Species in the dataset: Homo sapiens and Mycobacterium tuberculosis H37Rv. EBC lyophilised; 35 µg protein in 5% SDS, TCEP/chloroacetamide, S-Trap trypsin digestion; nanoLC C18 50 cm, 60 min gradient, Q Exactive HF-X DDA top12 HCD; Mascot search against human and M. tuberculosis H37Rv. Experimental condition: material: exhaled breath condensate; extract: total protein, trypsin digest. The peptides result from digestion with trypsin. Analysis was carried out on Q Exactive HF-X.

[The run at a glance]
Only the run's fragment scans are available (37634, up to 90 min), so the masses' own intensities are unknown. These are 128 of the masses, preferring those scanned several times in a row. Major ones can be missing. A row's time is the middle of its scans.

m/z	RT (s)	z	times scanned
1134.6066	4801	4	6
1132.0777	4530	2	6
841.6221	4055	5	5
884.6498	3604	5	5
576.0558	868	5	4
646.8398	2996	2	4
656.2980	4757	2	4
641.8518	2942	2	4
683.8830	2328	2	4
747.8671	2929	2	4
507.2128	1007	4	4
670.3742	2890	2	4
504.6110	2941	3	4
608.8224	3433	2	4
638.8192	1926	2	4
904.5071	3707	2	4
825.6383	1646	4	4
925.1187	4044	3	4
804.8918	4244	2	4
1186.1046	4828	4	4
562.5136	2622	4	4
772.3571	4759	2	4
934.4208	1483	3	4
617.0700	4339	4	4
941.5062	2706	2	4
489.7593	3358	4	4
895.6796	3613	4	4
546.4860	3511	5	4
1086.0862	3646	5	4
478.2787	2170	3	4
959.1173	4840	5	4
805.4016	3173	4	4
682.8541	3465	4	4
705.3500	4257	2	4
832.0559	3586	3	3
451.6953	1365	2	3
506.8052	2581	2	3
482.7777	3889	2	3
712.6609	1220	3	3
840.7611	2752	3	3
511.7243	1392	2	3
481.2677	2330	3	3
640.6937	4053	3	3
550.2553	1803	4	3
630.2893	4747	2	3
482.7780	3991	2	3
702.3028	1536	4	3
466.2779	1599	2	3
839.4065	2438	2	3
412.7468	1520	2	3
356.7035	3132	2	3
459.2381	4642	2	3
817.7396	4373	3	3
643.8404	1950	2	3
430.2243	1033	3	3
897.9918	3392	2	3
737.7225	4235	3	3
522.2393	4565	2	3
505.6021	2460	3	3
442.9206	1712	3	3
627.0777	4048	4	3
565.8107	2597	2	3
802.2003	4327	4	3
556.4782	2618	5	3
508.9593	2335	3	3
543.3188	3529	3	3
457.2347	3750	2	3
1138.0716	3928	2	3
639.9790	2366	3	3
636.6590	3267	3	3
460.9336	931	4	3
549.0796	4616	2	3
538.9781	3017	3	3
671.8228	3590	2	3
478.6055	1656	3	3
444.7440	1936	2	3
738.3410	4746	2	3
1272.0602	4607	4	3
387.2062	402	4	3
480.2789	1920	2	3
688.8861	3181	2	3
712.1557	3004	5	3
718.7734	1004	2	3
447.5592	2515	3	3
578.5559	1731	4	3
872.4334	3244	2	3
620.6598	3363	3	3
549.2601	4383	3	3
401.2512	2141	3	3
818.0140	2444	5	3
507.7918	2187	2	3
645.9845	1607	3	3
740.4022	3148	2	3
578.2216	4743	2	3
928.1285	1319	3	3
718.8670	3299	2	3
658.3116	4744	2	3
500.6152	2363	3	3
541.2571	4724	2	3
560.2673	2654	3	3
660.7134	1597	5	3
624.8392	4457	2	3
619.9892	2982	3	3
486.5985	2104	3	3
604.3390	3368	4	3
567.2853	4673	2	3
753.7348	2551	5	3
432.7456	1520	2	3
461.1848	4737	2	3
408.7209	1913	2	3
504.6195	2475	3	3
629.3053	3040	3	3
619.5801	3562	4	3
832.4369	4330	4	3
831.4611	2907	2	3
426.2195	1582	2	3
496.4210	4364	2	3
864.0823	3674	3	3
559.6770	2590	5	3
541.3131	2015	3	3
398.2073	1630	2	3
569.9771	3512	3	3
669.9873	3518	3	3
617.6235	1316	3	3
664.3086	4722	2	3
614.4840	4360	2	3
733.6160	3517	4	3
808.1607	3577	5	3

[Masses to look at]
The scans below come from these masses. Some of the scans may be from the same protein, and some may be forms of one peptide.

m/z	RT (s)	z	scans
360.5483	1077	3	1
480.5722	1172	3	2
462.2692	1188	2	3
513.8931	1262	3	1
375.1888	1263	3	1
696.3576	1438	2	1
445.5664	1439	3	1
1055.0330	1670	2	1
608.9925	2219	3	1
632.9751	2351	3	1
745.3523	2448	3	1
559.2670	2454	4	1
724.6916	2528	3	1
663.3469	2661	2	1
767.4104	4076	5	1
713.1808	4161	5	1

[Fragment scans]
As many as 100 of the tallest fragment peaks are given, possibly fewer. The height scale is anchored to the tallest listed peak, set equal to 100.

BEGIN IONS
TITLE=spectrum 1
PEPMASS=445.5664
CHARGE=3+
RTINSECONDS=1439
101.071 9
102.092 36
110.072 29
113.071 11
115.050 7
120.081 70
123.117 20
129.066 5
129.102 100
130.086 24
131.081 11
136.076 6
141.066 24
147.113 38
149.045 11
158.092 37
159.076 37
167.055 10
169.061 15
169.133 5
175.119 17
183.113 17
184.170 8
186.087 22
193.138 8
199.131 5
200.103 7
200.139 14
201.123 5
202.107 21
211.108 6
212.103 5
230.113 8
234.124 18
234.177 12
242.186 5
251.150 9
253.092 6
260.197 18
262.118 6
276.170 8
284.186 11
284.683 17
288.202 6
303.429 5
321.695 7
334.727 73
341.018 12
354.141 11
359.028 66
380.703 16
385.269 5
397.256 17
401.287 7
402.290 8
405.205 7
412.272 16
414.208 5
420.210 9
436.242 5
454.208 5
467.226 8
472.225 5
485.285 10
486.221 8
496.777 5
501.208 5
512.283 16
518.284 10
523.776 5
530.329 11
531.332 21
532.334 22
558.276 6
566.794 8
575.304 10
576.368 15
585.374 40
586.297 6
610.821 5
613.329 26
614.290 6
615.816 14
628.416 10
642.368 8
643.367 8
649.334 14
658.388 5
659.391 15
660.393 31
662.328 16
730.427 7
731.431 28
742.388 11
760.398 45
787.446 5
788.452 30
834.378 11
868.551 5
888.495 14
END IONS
Identified fragments: 147.113 y1 +K, 260.197 y2 +L, 397.256 y3 +H, 199.131 y3++, 512.283 y4 +D, 613.329 y5 +T, 760.398 y6 +F, 380.703 y6++, 888.495 y7 +K, 518.284 y8++ +F, 610.821 y10++ +AN, 186.087 b2 +NA, 129.102 y1-H2O, 130.086 y1-NH3, 242.186 y2-H2O, 742.388 y6-H2O, 436.242 y7-NH3++, 566.794 y9-NH3++, 169.061 b2-NH3, 158.092 a2, 354.141 internal TDH, 467.226 internal TDHL, 501.208 internal FTDH, 110.072 Imm-H, 120.081 Imm-F
Candidates: {"NANFKFTDHLK": "99%"}
From: Haptoglobin (HP, P00738)

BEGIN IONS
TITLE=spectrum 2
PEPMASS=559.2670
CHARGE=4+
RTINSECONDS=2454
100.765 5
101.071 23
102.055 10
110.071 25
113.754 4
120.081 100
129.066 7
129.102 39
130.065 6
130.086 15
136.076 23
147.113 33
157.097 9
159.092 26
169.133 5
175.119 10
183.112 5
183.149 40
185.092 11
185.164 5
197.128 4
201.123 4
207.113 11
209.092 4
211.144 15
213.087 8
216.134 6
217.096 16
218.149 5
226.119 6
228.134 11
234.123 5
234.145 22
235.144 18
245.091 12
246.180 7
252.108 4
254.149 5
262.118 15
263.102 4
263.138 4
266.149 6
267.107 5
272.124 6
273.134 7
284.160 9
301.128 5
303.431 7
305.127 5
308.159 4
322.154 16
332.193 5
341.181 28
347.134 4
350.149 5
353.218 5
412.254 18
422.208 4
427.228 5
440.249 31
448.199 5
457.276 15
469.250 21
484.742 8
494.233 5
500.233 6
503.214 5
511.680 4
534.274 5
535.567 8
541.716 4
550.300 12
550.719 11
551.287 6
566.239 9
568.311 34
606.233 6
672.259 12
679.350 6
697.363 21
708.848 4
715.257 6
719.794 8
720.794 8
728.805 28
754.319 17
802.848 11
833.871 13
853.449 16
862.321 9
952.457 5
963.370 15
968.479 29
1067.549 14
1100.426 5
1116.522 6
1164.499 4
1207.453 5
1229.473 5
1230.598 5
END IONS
Identified fragments: 147.113 y1 +K, 234.145 y2 +S, 422.208 y4 +GM, 715.257 y6 +C[Cysteinyl]A, 862.321 y7 +F, 963.370 y8 +T, 1100.426 y9 +H, 550.719 y9++, 1229.473 y10 +E, 672.259 y11++ +N, 728.805 y12++ +L, 833.871 y14++ +PI, 185.092 b2 +SP, 284.160 b3 +V, 341.181 b4 +G, 440.249 b5 +V, 568.311 b6 +Q, 129.102 y1-H2O, 130.086 y1-NH3, 216.134 y2-H2O, 541.716 y9-H2O++, 606.233 y10-H2O++, 719.794 y12-H2O++, 266.149 b3-H2O, 550.300 b6-H2O, 551.287 b6-NH3, 157.097 a2, 412.254 a5, 129.066 internal AG, 169.133 internal PV-CO, 183.149 internal PI-CO, 197.128 internal PV, 211.144 internal PI, 226.119 internal QP, 228.134 internal VQ, 254.149 internal PVG, 267.107 internal EH, 353.218 internal PVGV, 494.233 internal LNEH, 101.071 Imm-Q, 102.055 Imm-E, 110.071 Imm-H, 120.081 Imm-F
Candidates: {"SPVGVQPILNEHTFC[Cysteinyl]AGMSK": "85%"}
From: Haptoglobin (HP, P00738)

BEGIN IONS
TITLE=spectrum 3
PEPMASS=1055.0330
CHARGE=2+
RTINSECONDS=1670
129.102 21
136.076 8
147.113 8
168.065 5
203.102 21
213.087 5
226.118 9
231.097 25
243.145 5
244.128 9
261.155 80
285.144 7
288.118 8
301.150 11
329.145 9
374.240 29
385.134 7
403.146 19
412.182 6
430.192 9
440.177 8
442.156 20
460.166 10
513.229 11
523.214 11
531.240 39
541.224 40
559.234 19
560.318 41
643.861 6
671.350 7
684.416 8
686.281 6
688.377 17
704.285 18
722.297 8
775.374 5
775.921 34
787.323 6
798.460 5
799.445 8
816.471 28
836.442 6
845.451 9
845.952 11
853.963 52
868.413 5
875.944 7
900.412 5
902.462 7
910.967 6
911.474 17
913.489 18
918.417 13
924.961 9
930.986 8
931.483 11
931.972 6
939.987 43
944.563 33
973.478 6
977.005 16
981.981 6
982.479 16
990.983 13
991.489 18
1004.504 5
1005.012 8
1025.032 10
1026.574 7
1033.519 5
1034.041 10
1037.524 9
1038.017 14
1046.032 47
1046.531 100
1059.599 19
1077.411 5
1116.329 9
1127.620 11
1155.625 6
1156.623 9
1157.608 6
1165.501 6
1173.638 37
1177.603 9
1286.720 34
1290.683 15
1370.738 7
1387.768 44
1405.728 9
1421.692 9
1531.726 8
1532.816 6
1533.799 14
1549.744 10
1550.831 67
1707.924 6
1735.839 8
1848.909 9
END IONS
Identified fragments: 147.113 y1 +K, 261.155 y2 +N, 374.240 y3 +I, 560.318 y4 +W, 688.377 y5 +Q, 816.471 y6 +K, 944.563 y7 +K, 1059.599 y8 +D, 1173.638 y9 +N, 1286.720 y10 +L, 643.861 y10++, 1387.768 y11 +T, 1550.831 y12 +Y, 775.921 y12++, 853.963 y14++ +GV, 911.474 y15++ +D, 939.987 y16++ +G, 1004.504 y17++ +E, 231.097 b2 +TE, 288.118 b3 +G, 403.146 b4 +D, 460.166 b5 +G, 559.234 b6 +V, 722.297 b7 +Y, 1165.501 b11, 1421.692 b13 +KK, 1549.744 b14 +Q, 775.374 b14++, 1735.839 b15 +W, 868.413 b15++, 1848.909 b16 +I, 924.961 b16++, 981.981 b17++ +N, 129.102 y1-H2O, 243.145 y2-H2O, 244.128 y2-NH3, 671.350 y5-NH3, 799.445 y6-NH3, 1155.625 y9-H2O, 1370.738 y11-NH3, 1532.816 y12-H2O, 1533.799 y12-NH3, 845.451 y14-NH3++, 902.462 y15-H2O++, 930.986 y16-H2O++, 931.483 y16-NH3++, 213.087 b2-H2O, 385.134 b4-H2O, 442.156 b5-H2O, 541.224 b6-H2O, 704.285 b7-H2O, 918.417 b9-H2O, 1531.726 b14-H2O, 203.102 a2, 531.240 a6, 1046.032 prec-H2O++, 329.145 internal GDGV, 136.076 Imm-Y, 845.952 y14-NH3++ iso1, 1005.012 y17++ iso1, 1046.531 prec-H2O++ iso1, 1156.623 y9-H2O iso1
Candidates: {"TEGDGVYTLNDKKQWINK": "99%"}
From: Haptoglobin (HP, P00738) (or a close relative)

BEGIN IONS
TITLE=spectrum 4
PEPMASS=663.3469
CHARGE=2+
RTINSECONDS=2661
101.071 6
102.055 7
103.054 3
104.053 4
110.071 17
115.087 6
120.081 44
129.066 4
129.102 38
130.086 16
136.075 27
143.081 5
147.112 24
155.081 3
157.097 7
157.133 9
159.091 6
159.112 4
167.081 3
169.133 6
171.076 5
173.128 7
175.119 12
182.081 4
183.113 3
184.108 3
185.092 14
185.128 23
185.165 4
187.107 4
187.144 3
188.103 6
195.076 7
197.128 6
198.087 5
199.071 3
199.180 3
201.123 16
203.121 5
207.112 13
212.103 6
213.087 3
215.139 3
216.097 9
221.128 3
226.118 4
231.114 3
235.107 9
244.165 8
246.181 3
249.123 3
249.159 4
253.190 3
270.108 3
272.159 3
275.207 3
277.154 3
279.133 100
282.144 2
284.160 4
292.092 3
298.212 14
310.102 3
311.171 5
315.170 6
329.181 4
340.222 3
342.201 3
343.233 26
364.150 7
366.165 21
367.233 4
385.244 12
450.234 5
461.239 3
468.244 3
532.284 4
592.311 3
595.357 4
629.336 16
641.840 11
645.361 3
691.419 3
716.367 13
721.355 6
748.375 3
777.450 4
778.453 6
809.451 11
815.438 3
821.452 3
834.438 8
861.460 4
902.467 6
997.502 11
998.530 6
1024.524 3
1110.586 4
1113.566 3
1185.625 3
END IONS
Identified fragments: 147.112 y1 +K, 592.311 y5, 721.355 y6 +Q[Deamidated], 834.438 y7 +L, 997.502 y8 +Y, 1110.586 y9 +L, 216.097 b2 +NT, 329.181 b3 +L, 129.102 y1-H2O, 130.086 y1-NH3, 198.087 b2-H2O, 199.071 b2-NH3, 311.171 b3-H2O, 716.367 b6-H2O, 188.103 a2, 104.053 Imm-M, 136.075 Imm-Y
Candidates: {"NTLYLQ[Deamidated]MNSLK": "80%", "NTLYLQMN[Deamidated]SLK": "10%"}
From: Immunoglobulin heavy variable 3-15 (IGHV3-15, A0A0B4J1V0)

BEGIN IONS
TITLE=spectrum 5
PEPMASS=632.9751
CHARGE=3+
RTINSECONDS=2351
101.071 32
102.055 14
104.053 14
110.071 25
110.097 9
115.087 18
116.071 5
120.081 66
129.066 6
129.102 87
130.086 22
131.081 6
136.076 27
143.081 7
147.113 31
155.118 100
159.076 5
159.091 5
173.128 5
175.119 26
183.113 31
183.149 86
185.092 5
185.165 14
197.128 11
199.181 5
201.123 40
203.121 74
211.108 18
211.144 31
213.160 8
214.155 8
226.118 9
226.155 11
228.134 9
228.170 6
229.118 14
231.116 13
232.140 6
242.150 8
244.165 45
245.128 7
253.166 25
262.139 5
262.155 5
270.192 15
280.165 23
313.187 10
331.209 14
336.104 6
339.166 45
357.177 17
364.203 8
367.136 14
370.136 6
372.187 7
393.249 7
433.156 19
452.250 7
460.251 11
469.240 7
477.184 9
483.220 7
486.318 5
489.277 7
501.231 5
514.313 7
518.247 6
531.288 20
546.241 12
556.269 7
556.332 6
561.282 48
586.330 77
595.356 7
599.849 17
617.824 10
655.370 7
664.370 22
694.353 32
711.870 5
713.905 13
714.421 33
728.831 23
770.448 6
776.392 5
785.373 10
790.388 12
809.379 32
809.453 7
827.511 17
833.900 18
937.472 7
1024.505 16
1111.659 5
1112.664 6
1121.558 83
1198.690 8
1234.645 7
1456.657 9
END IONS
Identified fragments: 175.119 y1 +R, 232.140 y2 +G, 331.209 y3 +V, 460.251 y4 +E, 531.288 y5 +A, 694.353 y6 +Y, 809.379 y7 +D, 937.472 y8 +K, 469.240 y8++, 1024.505 y9 +S, 1121.558 y10 +P, 561.282 y10++, 1234.645 y11 +L, 617.824 y11++, 1456.657 y12 +C[Cysteinyl], 728.831 y12++, 785.373 y13++ +I, 833.900 y14++ +P, 556.269 y14+++, 231.116 b2 +VM, 339.166 y6-NH3++, 203.121 a2, 313.187 internal PSK, 357.177 internal AEVG, 433.156 internal PIC[Cysteinyl], 546.241 internal PIC[Cysteinyl]L, 102.055 Imm-E, 104.053 Imm-M, 136.076 Imm-Y
Candidates: {"VMPIC[Cysteinyl]LPSKDYAEVGR": "90%"}
From: Haptoglobin (HP, P00738)

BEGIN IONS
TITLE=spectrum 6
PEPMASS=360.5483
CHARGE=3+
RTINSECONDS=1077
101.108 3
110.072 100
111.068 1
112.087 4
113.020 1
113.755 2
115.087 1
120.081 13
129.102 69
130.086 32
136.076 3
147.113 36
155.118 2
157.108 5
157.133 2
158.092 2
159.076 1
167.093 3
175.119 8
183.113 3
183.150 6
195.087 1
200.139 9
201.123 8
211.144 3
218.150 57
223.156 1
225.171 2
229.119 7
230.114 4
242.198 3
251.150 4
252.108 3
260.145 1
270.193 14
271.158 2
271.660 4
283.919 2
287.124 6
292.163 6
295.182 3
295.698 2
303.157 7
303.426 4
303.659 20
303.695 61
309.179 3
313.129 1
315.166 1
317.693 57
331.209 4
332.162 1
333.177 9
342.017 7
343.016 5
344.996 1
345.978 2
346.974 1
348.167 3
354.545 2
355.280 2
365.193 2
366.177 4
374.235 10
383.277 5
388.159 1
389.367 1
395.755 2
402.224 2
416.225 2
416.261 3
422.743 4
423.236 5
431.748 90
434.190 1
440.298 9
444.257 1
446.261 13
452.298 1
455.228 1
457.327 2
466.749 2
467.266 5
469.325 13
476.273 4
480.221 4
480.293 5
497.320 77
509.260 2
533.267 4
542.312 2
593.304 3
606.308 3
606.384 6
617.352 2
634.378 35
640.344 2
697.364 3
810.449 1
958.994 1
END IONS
Identified fragments: 147.113 y1 +K, 218.150 y2 +A, 333.177 y3 +D, 167.093 y3++, 446.261 y4 +L, 292.163 y5++ +H, 640.344 y6 +G, 697.364 y7 +G, 810.449 y8 +L, 270.193 b2 +RI, 383.277 b3 +L, 440.298 b4 +G, 497.320 b5 +G, 634.378 b6 +H, 317.693 b6++, 374.235 b7++ +L, 431.748 b8++ +D, 467.266 b9++ +A, 129.102 y1-H2O, 130.086 y1-NH3, 200.139 y2-H2O, 201.123 y2-NH3, 315.166 y3-H2O, 480.293 b5-NH3, 617.352 b6-NH3, 309.179 b6-NH3++, 422.743 b8-H2O++, 423.236 b8-NH3++, 242.198 a2, 355.280 a3, 469.325 a5, 606.384 a6, 354.545 prec-H2O+++, 195.087 internal GH, 223.156 internal HL-CO, 229.119 internal LD, 251.150 internal HL, 252.108 internal GGH, 365.193 internal LGGH, 366.177 internal HLD, 101.108 Imm-K, 110.072 Imm-H, 112.087 Imm-R-NH3
Candidates: {"RILGGHLDAK": "99%"}
From: Haptoglobin (HP, P00738) (or a close relative)

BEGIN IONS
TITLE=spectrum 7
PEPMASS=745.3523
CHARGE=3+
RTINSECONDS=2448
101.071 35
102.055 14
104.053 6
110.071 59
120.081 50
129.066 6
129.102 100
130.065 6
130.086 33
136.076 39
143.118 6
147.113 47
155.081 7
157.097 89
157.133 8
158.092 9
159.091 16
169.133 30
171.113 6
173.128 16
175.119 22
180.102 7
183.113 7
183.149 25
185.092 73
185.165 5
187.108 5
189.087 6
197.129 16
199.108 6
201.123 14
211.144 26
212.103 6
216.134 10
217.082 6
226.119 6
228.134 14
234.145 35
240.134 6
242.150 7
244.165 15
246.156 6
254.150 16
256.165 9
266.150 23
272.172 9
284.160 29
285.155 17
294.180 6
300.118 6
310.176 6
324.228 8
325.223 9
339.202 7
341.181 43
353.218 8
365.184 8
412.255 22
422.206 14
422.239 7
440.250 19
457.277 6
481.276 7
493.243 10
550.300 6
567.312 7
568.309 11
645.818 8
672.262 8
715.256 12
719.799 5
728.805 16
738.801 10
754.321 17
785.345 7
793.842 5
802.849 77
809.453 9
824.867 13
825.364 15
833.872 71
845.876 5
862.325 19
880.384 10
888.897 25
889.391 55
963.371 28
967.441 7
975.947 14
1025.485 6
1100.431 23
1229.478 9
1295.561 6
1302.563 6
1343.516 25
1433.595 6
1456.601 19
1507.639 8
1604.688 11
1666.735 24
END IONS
The same neutral mass as scan 2, at another charge and at about the same time. Recurring here: scan 2's y6, y7, y8, y9, y10, y11++, y12++ and y14++.
Identified fragments: 147.113 y1 +K, 234.145 y2 +S, 365.184 y3 +M, 422.206 y4 +G, 493.243 y5 +A, 715.256 y6 +C[Cysteinyl], 862.325 y7 +F, 963.371 y8 +T, 1100.431 y9 +H, 1229.478 y10 +E, 1343.516 y11 +N, 672.262 y11++, 1456.601 y12 +L, 728.805 y12++, 785.345 y13++ +I, 1666.735 y14 +P, 833.872 y14++, 975.947 y17++ +GVQ, 1025.485 y18++ +V, 185.092 b2 +SP, 284.160 b3 +V, 341.181 b4 +G, 440.250 b5 +V, 568.309 b6 +Q, 129.102 y1-H2O, 130.086 y1-NH3, 216.134 y2-H2O, 719.799 y12-H2O++, 824.867 y14-H2O++, 825.364 y14-NH3++, 888.897 y15-H2O++, 889.391 y15-NH3++, 967.441 y17-NH3++, 266.150 b3-H2O, 422.239 b5-H2O, 550.300 b6-H2O, 157.097 a2, 256.165 a3, 412.255 a5, 129.066 internal AG, 169.133 internal PV-CO, 183.149 internal PI-CO, 197.129 internal PV, 211.144 internal PI, 226.119 internal QP, 228.134 internal VQ, 254.150 internal PVG, 285.155 internal GVQ, 324.228 internal PIL, 339.202 internal QPI, 353.218 internal PVGV, 481.276 internal PVGVQ, 567.312 internal PILNE, 101.071 Imm-Q, 102.055 Imm-E, 104.053 Imm-M, 110.071 Imm-H, 120.081 Imm-F
Candidates: {"SPVGVQPILNEHTFC[Cysteinyl]AGMSK": "90%"}
From: Haptoglobin (HP, P00738)

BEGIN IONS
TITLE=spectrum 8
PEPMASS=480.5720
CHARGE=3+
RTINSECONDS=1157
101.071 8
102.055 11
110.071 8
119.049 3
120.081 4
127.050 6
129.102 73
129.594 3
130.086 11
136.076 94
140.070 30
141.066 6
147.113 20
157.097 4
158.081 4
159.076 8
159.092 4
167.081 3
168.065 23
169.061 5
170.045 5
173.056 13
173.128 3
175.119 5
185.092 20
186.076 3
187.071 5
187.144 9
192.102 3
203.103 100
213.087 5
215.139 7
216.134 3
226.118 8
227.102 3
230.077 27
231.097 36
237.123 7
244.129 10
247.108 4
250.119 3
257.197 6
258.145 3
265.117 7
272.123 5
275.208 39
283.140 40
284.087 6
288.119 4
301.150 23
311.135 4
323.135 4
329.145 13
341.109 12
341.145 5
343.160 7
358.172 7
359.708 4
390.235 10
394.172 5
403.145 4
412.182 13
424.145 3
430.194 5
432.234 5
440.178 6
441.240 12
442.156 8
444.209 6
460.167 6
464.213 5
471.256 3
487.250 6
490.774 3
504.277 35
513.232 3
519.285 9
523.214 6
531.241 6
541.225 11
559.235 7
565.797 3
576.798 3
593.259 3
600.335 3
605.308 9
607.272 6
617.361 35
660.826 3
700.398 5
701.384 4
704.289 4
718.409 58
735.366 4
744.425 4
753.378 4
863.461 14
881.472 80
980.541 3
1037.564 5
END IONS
Compared with scan 3, this peptide measures about 669.36 Da lighter. The peaks in common include scan 3's b2, b3, b4, b5, b6 and y1. Shifted by that mass: that scan's y7 to 275.208 (y2 here), y8 to 390.235 (y3 here), y9 to 504.277 (y4 here), y10 to 617.361 (y5 here), y11 to 718.409 (y6 here).
Identified fragments: 147.113 y1 +K, 275.208 y2 +K, 390.235 y3 +D, 504.277 y4 +N, 617.361 y5 +L, 718.409 y6 +T, 359.708 y6++, 881.472 y7 +Y, 441.240 y7++, 980.541 y8 +V, 490.774 y8++, 1037.564 y9 +G, 519.285 y9++, 576.798 y10++ +D, 605.308 y11++ +G, 231.097 b2 +TE, 288.119 b3 +G, 403.145 b4 +D, 460.167 b5 +G, 559.235 b6 +V, 129.102 y1-H2O, 130.086 y1-NH3, 257.197 y2-H2O, 129.594 y2-NH3++, 487.250 y4-NH3, 244.129 y4-NH3++, 600.335 y5-NH3, 700.398 y6-H2O, 701.384 y6-NH3, 863.461 y7-H2O, 432.234 y7-H2O++, 660.826 y12-H2O++, 213.087 b2-H2O, 442.156 b5-H2O, 541.225 b6-H2O, 704.289 b7-H2O, 203.103 a2, 531.241 a6, 157.097 internal GV, 159.076 internal EG-CO, 169.061 internal EG-H2O, 173.056 internal GD, 187.071 internal EG, 187.144 internal TL-CO, 215.139 internal TL, 230.077 internal ND, 237.123 internal YT-CO, 247.108 internal YT-H2O, 265.117 internal YT, 272.123 internal DGV, 329.145 internal GDGV, 343.160 internal LND, 358.172 internal NDK, 444.209 internal TLND, 471.256 internal LNDK, 102.055 Imm-E, 136.076 Imm-Y
Candidates: {"TEGDGVYTLNDKK": "99%"}
From: Haptoglobin (HP, P00738) (or a close relative)

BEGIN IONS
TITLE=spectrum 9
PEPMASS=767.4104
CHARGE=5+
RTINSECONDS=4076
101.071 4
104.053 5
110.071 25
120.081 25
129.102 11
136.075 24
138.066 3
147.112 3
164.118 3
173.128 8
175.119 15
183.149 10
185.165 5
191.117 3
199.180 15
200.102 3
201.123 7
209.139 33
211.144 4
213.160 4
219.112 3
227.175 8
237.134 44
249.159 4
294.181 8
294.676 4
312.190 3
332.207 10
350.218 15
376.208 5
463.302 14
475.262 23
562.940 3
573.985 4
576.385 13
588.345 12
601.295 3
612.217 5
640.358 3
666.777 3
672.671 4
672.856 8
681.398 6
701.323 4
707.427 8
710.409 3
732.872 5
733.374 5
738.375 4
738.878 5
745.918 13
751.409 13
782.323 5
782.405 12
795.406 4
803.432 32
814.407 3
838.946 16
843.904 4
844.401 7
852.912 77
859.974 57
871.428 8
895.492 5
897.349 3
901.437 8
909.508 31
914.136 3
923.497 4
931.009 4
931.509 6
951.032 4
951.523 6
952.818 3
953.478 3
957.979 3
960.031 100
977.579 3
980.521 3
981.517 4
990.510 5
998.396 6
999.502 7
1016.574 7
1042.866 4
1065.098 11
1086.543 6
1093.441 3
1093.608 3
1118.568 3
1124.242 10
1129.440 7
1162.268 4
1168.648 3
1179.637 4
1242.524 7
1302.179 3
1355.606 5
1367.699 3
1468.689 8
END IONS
Identified fragments: 175.119 y1 +R, 475.262 y4 +GKD, 588.345 y5 +I, 294.676 y5++, 751.409 y6 +Y, 376.208 y6++, 977.579 y8 +LL, 681.398 y11++ +IRD, 745.918 y12++ +E, 803.432 y13++ +D, 859.974 y14++ +I, 909.508 y15++ +V, 960.031 y16++ +T, 640.358 y16+++, 1016.574 y17++ +I, 1065.098 y18++ +P, 710.409 y18+++, 1179.637 y21++ +GGD, 1302.179 y23++ +NM, 914.136 y24+++ +H, 1042.866 y28+++, 1086.543 y29+++ +M, 1124.242 y30+++ +L, 237.134 b2 +HV, 350.218 b3 +I, 463.302 b4 +I, 576.385 b5 +L, 707.427 b6 +M, 923.497 b8 +TD, 980.521 b9 +G, 1093.608 b10 +L, 672.856 b12++ +HN, 738.375 b13++ +M, 795.406 b15++ +GG, 852.912 b16++ +D, 901.437 b17++ +P, 601.295 b17+++, 957.979 b18++ +I, 672.671 b19+++ +T, 952.818 b26+++, 990.510 b27+++ +L, 951.032 y16-H2O++, 951.523 y16-NH3++, 332.207 b3-H2O, 843.904 b16-H2O++, 844.401 b16-NH3++, 999.502 b19-H2O++, 209.139 a2, 173.128 internal TV-CO, 183.149 internal PI-CO, 185.165 internal VI-CO, 199.180 internal II-CO, 201.123 internal TV, 211.144 internal PI, 213.160 internal VI, 227.175 internal II, 294.181 internal PIT-H2O, 312.190 internal PIT, 104.053 Imm-M, 110.071 Imm-H, 136.075 Imm-Y, 738.878 b13++ iso1, 981.517 b9 iso1
Candidates: {"HVIILMTDGLHNMGGDPITVIDEIRDLLYIGKDR": "99%"}
From: Complement factor B (CFB, P00751)

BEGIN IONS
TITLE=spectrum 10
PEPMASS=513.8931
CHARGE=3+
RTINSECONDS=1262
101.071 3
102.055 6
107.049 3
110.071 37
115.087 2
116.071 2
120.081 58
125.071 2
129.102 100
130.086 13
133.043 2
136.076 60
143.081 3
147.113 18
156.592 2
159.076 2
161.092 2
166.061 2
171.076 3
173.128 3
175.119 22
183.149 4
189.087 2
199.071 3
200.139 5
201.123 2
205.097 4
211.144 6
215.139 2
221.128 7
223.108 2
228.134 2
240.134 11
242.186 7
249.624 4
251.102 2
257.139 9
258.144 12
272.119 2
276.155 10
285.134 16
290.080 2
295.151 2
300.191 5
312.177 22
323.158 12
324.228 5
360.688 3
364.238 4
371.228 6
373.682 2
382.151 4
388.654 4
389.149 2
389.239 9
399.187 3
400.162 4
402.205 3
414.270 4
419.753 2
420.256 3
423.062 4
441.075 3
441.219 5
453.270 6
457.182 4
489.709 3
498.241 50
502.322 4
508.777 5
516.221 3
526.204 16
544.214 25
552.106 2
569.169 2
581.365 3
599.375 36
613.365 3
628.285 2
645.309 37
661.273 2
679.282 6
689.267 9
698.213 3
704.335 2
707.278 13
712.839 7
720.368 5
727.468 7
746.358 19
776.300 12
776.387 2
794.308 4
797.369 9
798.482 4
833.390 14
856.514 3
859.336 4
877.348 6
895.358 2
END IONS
Identified fragments: 175.119 y1 +R, 312.177 y2 +H, 156.592 y2++, 441.219 y3 +E, 498.241 y4 +G, 249.624 y4++, 645.309 y5 +F, 323.158 y5++, 746.358 y6 +T, 373.682 y6++, 833.390 y7 +S, 285.134 b2 +HF, 400.162 b3 +D, 457.182 b4 +G, 544.214 b5 +S, 707.278 b6 +Y, 794.308 b7 +S, 895.358 b8 +T, 295.151 y2-NH3, 628.285 y5-NH3, 382.151 b3-H2O, 526.204 b5-H2O, 689.267 b6-H2O, 776.300 b7-H2O, 388.654 b7-H2O++, 877.348 b8-H2O, 257.139 a2, 516.221 a5, 679.282 a6, 161.092 internal ST-CO, 171.076 internal ST-H2O, 189.087 internal ST, 205.097 internal FG, 223.108 internal SY-CO, 251.102 internal SY, 102.055 Imm-E, 110.071 Imm-H, 120.081 Imm-F, 136.076 Imm-Y
Candidates: {"HFDGSYSTFGEHR": "99%"}

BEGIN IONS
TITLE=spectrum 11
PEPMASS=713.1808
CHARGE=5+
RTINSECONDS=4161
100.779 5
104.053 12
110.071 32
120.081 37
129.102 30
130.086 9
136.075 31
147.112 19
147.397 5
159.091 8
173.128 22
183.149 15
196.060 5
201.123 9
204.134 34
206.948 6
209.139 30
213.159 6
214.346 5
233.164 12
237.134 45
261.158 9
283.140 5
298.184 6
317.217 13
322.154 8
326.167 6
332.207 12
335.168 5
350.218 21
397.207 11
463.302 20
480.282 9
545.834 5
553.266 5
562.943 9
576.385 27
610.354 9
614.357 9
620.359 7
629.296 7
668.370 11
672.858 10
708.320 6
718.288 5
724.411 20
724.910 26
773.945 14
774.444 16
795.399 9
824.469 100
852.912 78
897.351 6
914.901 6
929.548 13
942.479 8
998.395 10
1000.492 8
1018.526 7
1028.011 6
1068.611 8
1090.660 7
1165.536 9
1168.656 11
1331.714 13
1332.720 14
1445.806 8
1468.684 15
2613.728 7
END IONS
Compared with scan 9, this peptide measures about 271.15 Da lighter. The peaks in common include scan 9's b2, b3, b4, b5, b12++, b15++ and b16++. Shifted by that mass, divided by the ion's charge: scan 9's y11++ to 545.834 (y9++ here), y12++ to 610.354 (y10++ here), y14++ to 724.411 (y12++ here), y15++ to 773.945 (y13++ here), y16++ to 824.469 (y14++ here).
Identified fragments: 147.112 y1 +K, 204.134 y2 +G, 317.217 y3 +I, 480.282 y4 +Y, 1090.660 y9, 545.834 y9++, 610.354 y10++ +E, 724.411 y12++ +ID, 773.945 y13++ +V, 824.469 y14++ +T, 237.134 b2 +HV, 350.218 b3 +I, 463.302 b4 +I, 576.385 b5 +L, 672.858 b12++, 795.399 b15++ +MGG, 852.912 b16++ +D, 129.102 y1-H2O, 130.086 y1-NH3, 332.207 b3-H2O, 209.139 a2, 173.128 internal TV-CO, 201.123 internal TV, 213.159 internal VI, 104.053 Imm-M, 110.071 Imm-H, 136.075 Imm-Y, 724.910 y12++ iso1, 774.444 y13++ iso1
Candidates: {"HVIILMTDGLHNMGGDPITVIDEIRDLLYIGK": "99%"}
From: Complement factor B (CFB, P00751)

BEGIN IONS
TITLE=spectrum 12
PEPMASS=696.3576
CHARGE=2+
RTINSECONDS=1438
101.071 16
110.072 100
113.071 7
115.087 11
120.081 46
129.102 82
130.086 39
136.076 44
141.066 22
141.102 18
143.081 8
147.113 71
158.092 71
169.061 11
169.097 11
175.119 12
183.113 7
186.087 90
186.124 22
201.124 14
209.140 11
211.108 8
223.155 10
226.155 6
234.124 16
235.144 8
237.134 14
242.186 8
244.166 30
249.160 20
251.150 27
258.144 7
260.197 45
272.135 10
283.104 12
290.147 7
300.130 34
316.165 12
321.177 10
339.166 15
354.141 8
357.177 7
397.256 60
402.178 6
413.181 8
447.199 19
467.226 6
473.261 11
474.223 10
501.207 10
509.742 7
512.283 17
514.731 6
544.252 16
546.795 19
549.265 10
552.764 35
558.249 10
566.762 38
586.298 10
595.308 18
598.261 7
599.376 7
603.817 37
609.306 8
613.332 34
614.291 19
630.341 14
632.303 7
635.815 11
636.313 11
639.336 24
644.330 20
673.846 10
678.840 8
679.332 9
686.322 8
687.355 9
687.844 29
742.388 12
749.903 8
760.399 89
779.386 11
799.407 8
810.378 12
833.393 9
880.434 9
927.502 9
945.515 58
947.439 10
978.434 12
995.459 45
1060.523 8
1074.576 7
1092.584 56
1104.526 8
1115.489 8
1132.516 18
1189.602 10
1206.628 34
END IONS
Relative to scan 1, the neutral mass is about 57.02 Da heavier. Shared peaks include scan 1's b2, y1, y2, y3, y4, y5 and y6. Shifted by that mass, divided by the ion's charge: that scan's y7 to 945.515, y8++ to 546.795, y10++ to 639.336.
Identified fragments: 147.113 y1 +K, 260.197 y2 +L, 397.256 y3 +H, 512.283 y4 +D, 613.332 y5 +T, 760.399 y6 +F, 945.515 y7 +K[Carbamidomethyl], 473.261 y7++, 1092.584 y8 +F, 546.795 y8++, 1206.628 y9 +N, 603.817 y9++, 639.336 y10++ +A, 186.087 b2 +NA, 300.130 b3 +N, 447.199 b4 +F, 779.386 b6 +K[Carbamidomethyl]F, 880.434 b7 +T, 995.459 b8 +D, 1132.516 b9 +H, 566.762 b9++, 129.102 y1-H2O, 130.086 y1-NH3, 242.186 y2-H2O, 742.388 y6-H2O, 927.502 y7-H2O, 1074.576 y8-H2O, 1189.602 y9-NH3, 169.061 b2-NH3, 283.104 b3-NH3, 978.434 b8-NH3, 1115.489 b9-NH3, 558.249 b9-NH3++, 158.092 a2, 272.135 a3, 1104.526 a9, 687.355 prec-H2O++, 687.844 prec-NH3++, 223.155 internal HL-CO, 251.150 internal HL, 354.141 internal TDH, 467.226 internal TDHL, 501.207 internal FTDH, 549.265 internal K[Carbamidomethyl]FTD, 110.072 Imm-H, 120.081 Imm-F
Candidates: {"NANFK[Carbamidomethyl]FTDHLK": "90%"}
From: Haptoglobin (HP, P00738)

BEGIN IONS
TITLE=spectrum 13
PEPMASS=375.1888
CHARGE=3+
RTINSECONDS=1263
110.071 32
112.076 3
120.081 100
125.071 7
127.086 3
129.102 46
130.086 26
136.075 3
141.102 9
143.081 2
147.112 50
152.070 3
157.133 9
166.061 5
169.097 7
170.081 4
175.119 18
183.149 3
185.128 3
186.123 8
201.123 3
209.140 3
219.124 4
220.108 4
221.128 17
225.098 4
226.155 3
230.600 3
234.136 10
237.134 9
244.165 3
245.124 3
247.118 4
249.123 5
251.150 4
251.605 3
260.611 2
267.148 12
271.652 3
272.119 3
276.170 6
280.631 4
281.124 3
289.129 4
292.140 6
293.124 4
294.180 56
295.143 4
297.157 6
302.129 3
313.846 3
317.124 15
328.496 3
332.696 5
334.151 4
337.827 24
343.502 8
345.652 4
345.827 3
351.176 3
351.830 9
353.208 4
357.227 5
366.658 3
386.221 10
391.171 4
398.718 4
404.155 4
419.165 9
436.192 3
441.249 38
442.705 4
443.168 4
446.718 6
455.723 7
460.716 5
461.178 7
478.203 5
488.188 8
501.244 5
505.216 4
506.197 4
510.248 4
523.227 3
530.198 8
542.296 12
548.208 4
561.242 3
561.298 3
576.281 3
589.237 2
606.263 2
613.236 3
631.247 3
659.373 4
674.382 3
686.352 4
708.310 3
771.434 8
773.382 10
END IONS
Identified fragments: 147.112 y1 +K, 294.180 y2 +F, 441.249 y3 +F, 221.128 y3++, 542.296 y4 +T, 271.652 y4++, 686.352 y6 +GS, 773.382 y7 +S, 455.723 y8++ +H, 351.176 b3 +NVH, 129.102 y1-H2O, 130.086 y1-NH3, 276.170 y2-H2O, 446.718 y8-H2O++, 334.151 b3-NH3, 478.203 b5-NH3, 186.123 a2, 209.140 internal VH-CO, 225.098 internal HS, 237.134 internal VH, 249.123 internal TF, 267.148 internal FF-CO, 295.143 internal FF, 110.071 Imm-H, 120.081 Imm-F
Candidates: {"NVHSGSTFFK": "99%"}
From: Inter-alpha-trypsin inhibitor heavy chain H4 (ITIH4, Q14624)

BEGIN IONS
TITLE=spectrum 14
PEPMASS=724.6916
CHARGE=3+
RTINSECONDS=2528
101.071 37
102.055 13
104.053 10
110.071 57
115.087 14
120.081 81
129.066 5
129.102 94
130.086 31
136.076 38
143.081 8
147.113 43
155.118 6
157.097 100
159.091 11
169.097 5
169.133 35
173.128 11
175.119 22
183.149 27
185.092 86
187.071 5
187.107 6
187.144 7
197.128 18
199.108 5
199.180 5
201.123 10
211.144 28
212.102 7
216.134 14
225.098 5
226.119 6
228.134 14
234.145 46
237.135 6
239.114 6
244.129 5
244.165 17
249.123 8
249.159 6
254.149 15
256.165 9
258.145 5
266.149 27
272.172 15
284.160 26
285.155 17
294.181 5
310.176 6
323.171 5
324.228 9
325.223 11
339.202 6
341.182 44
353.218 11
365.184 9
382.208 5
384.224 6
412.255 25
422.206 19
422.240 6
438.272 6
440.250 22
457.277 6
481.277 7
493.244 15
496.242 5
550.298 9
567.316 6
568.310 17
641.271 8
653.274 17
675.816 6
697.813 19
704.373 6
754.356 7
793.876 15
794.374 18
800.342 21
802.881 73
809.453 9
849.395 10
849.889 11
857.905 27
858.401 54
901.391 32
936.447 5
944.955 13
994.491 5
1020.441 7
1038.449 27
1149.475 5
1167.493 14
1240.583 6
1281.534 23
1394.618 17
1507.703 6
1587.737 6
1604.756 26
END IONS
Relative to scan 7, this peptide measures about 61.98 Da lighter. Shared peaks include that scan's b4, b5, b6, y1, y2, y3, y4 and y5. Moved by the same mass: that scan's y6 to 653.274, y7 to 800.342, y8 to 901.391, y9 to 1038.449, y10 to 1167.493.
Identified fragments: 147.113 y1 +K, 234.145 y2 +S, 365.184 y3 +M, 422.206 y4 +G, 493.244 y5 +A, 653.274 y6 +C[Carbamidomethyl], 800.342 y7 +F, 901.391 y8 +T, 1038.449 y9 +H, 1167.493 y10 +E, 1281.534 y11 +N, 641.271 y11++, 1394.618 y12 +L, 697.813 y12++, 1507.703 y13 +I, 754.356 y13++, 1604.756 y14 +P, 802.881 y14++, 944.955 y17++ +GVQ, 994.491 y18++ +V, 185.092 b2 +SP, 284.160 b3 +V, 341.182 b4 +G, 440.250 b5 +V, 568.310 b6 +Q, 129.102 y1-H2O, 130.086 y1-NH3, 216.134 y2-H2O, 1020.441 y9-H2O, 1149.475 y10-H2O, 1587.737 y14-NH3, 793.876 y14-H2O++, 794.374 y14-NH3++, 857.905 y15-H2O++, 858.401 y15-NH3++, 936.447 y17-NH3++, 266.149 b3-H2O, 323.171 b4-H2O, 422.240 b5-H2O, 550.298 b6-H2O, 157.097 a2, 256.165 a3, 412.255 a5, 129.066 internal AG, 169.133 internal PV-CO, 183.149 internal PI-CO, 197.128 internal PV, 211.144 internal PI, 226.119 internal QP, 228.134 internal VQ, 239.114 internal HT, 249.123 internal TF, 254.149 internal PVG, 285.155 internal GVQ, 324.228 internal PIL, 339.202 internal QPI, 353.218 internal PVGV, 382.208 internal GVQP, 384.224 internal VGVQ, 438.272 internal VQPI, 481.277 internal PVGVQ, 567.316 internal PILNE, 704.373 internal PILNEH, 101.071 Imm-Q, 102.055 Imm-E, 104.053 Imm-M, 110.071 Imm-H, 120.081 Imm-F
Candidates: {"SPVGVQPILNEHTFC[Carbamidomethyl]AGMSK": "99%"}
From: Haptoglobin (HP, P00738)

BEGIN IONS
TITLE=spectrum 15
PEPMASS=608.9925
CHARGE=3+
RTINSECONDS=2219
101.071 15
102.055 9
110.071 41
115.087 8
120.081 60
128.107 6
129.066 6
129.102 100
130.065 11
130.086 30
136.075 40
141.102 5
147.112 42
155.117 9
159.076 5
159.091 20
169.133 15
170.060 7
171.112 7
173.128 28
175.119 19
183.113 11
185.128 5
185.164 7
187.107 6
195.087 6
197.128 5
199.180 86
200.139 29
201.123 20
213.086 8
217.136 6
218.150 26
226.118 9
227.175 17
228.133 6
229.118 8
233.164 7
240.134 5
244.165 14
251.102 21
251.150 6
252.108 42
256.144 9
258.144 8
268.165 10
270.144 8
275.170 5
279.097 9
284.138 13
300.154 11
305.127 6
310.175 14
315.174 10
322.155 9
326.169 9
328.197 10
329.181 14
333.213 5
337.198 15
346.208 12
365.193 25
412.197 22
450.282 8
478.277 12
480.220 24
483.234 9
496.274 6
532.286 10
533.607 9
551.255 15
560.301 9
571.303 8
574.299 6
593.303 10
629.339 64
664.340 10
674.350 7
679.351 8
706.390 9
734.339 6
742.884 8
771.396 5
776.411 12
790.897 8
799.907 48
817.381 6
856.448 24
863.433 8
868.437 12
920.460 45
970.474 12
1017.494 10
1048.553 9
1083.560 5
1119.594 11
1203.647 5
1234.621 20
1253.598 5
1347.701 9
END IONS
Identified fragments: 147.112 y1 +K, 218.150 y2 +A, 346.208 y3 +Q, 532.286 y4 +W, 629.339 y5 +P, 315.174 y5++, 776.411 y6 +F, 863.433 y7 +S, 920.460 y8 +G, 1048.553 y9 +K, 1119.594 y10 +A, 560.301 y10++, 1234.621 y11 +D, 1347.701 y12 +L, 674.350 y12++, 742.884 y13++ +H, 771.396 y14++ +G, 799.907 y15++ +G, 533.607 y15+++, 856.448 y16++ +L, 571.303 y16+++, 227.175 b2 +IL, 478.277 b5 +GGH, 706.390 b7 +LD, 129.102 y1-H2O, 130.086 y1-NH3, 200.139 y2-H2O, 201.123 y2-NH3, 328.197 y3-H2O, 329.181 y3-NH3, 790.897 y15-H2O++, 199.180 a2, 450.282 a5, 171.112 internal LG, 195.087 internal GH, 228.133 internal LGG, 229.118 internal LD, 251.150 internal HL, 252.108 internal GGH, 256.144 internal PW-CO, 284.138 internal PW, 300.154 internal LDA, 365.193 internal LGGH, 412.197 internal PWQ, 483.234 internal PWQA, 101.071 Imm-Q, 110.071 Imm-H, 120.081 Imm-F, 159.091 Imm-W
Candidates: {"ILGGHLDAKGSFPWQAK": "90%"}
From: Haptoglobin (HP, P00738) (or a close relative)

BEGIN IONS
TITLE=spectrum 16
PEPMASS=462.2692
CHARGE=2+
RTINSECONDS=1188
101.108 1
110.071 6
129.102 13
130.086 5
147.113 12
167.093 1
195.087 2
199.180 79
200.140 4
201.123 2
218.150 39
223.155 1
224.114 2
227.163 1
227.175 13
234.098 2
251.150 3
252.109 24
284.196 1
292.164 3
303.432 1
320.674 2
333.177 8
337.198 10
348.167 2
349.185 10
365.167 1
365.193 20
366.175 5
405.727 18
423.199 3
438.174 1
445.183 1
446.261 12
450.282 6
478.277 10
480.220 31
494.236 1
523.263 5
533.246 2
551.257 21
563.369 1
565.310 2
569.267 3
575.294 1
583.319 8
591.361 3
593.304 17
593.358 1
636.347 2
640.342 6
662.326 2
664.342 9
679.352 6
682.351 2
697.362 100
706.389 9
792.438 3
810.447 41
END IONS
Against scan 6, this peptide measures about 156.10 Da lighter. The peaks in common include scan 6's y1, y2, y3, y4, y5++, y6, y7 and y8. Shifted by that mass: scan 6's b3 to 227.175 (b2 here), b4 to 284.196 (b3 here), b6 to 478.277 (b5 here).
Identified fragments: 147.113 y1 +K, 218.150 y2 +A, 333.177 y3 +D, 446.261 y4 +L, 583.319 y5 +H, 292.164 y5++, 640.342 y6 +G, 320.674 y6++, 697.362 y7 +G, 349.185 y7++, 810.447 y8 +L, 405.727 y8++, 227.175 b2 +IL, 284.196 b3 +G, 478.277 b5 +GH, 591.361 b6 +L, 706.389 b7 +D, 129.102 y1-H2O, 130.086 y1-NH3, 200.140 y2-H2O, 201.123 y2-NH3, 565.310 y5-H2O, 679.352 y7-H2O, 792.438 y8-H2O, 199.180 a2, 450.282 a5, 563.369 a6, 167.093 internal GH-CO, 195.087 internal GH, 223.155 internal HL-CO, 251.150 internal HL, 252.109 internal GGH, 365.193 internal LGGH, 366.175 internal HLD, 423.199 internal GHLD, 101.108 Imm-K, 110.071 Imm-H
Candidates: {"ILGGHLDAK": "99%"}
From: Haptoglobin (HP, P00738) (or a close relative)

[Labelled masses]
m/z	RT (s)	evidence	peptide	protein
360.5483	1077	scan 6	RILGGHLDAK	HP (or a close relative)
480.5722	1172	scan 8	TEGDGVYTLNDKK	HP (or a close relative)
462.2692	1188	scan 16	ILGGHLDAK	HP (or a close relative)
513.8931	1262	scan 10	HFDGSYSTFGEHR	-
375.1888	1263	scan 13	NVHSGSTFFK	ITIH4
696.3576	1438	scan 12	NANFK[Carbamidomethyl]FTDHLK	HP
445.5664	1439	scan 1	NANFKFTDHLK	HP
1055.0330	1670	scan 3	TEGDGVYTLNDKKQWINK	HP (or a close relative)
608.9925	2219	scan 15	ILGGHLDAKGSFPWQAK	HP (or a close relative)
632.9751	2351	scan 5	VMPIC[Cysteinyl]LPSKDYAEVGR	HP
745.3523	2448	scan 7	SPVGVQPILNEHTFC[Cysteinyl]AGMSK	HP
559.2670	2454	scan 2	SPVGVQPILNEHTFC[Cysteinyl]AGMSK	HP
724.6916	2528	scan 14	SPVGVQPILNEHTFC[Carbamidomethyl]AGMSK	HP
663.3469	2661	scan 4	NTLYLQ[Deamidated]MNSLK (site uncertain)	IGHV3-15
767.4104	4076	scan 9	HVIILMTDGLHNMGGDPITVIDEIRDLLYIGKDR	CFB
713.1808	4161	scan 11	HVIILMTDGLHNMGGDPITVIDEIRDLLYIGK	CFB

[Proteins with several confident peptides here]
- Scans 1, 2, 3, 5, 6, 7, 8, 12, 14, 15 and 16: 8 peptides of Haptoglobin (HP, P00738). These scans cover residues 60-77, 161-178, 262-277, 287-297 and 326-345 of its 406 residues. 5 of the peptides could also come from a close relative.
- Scans 9 and 11: 2 peptides of Complement factor B (CFB, P00751). These scans cover residues 382-415 of its 764 residues.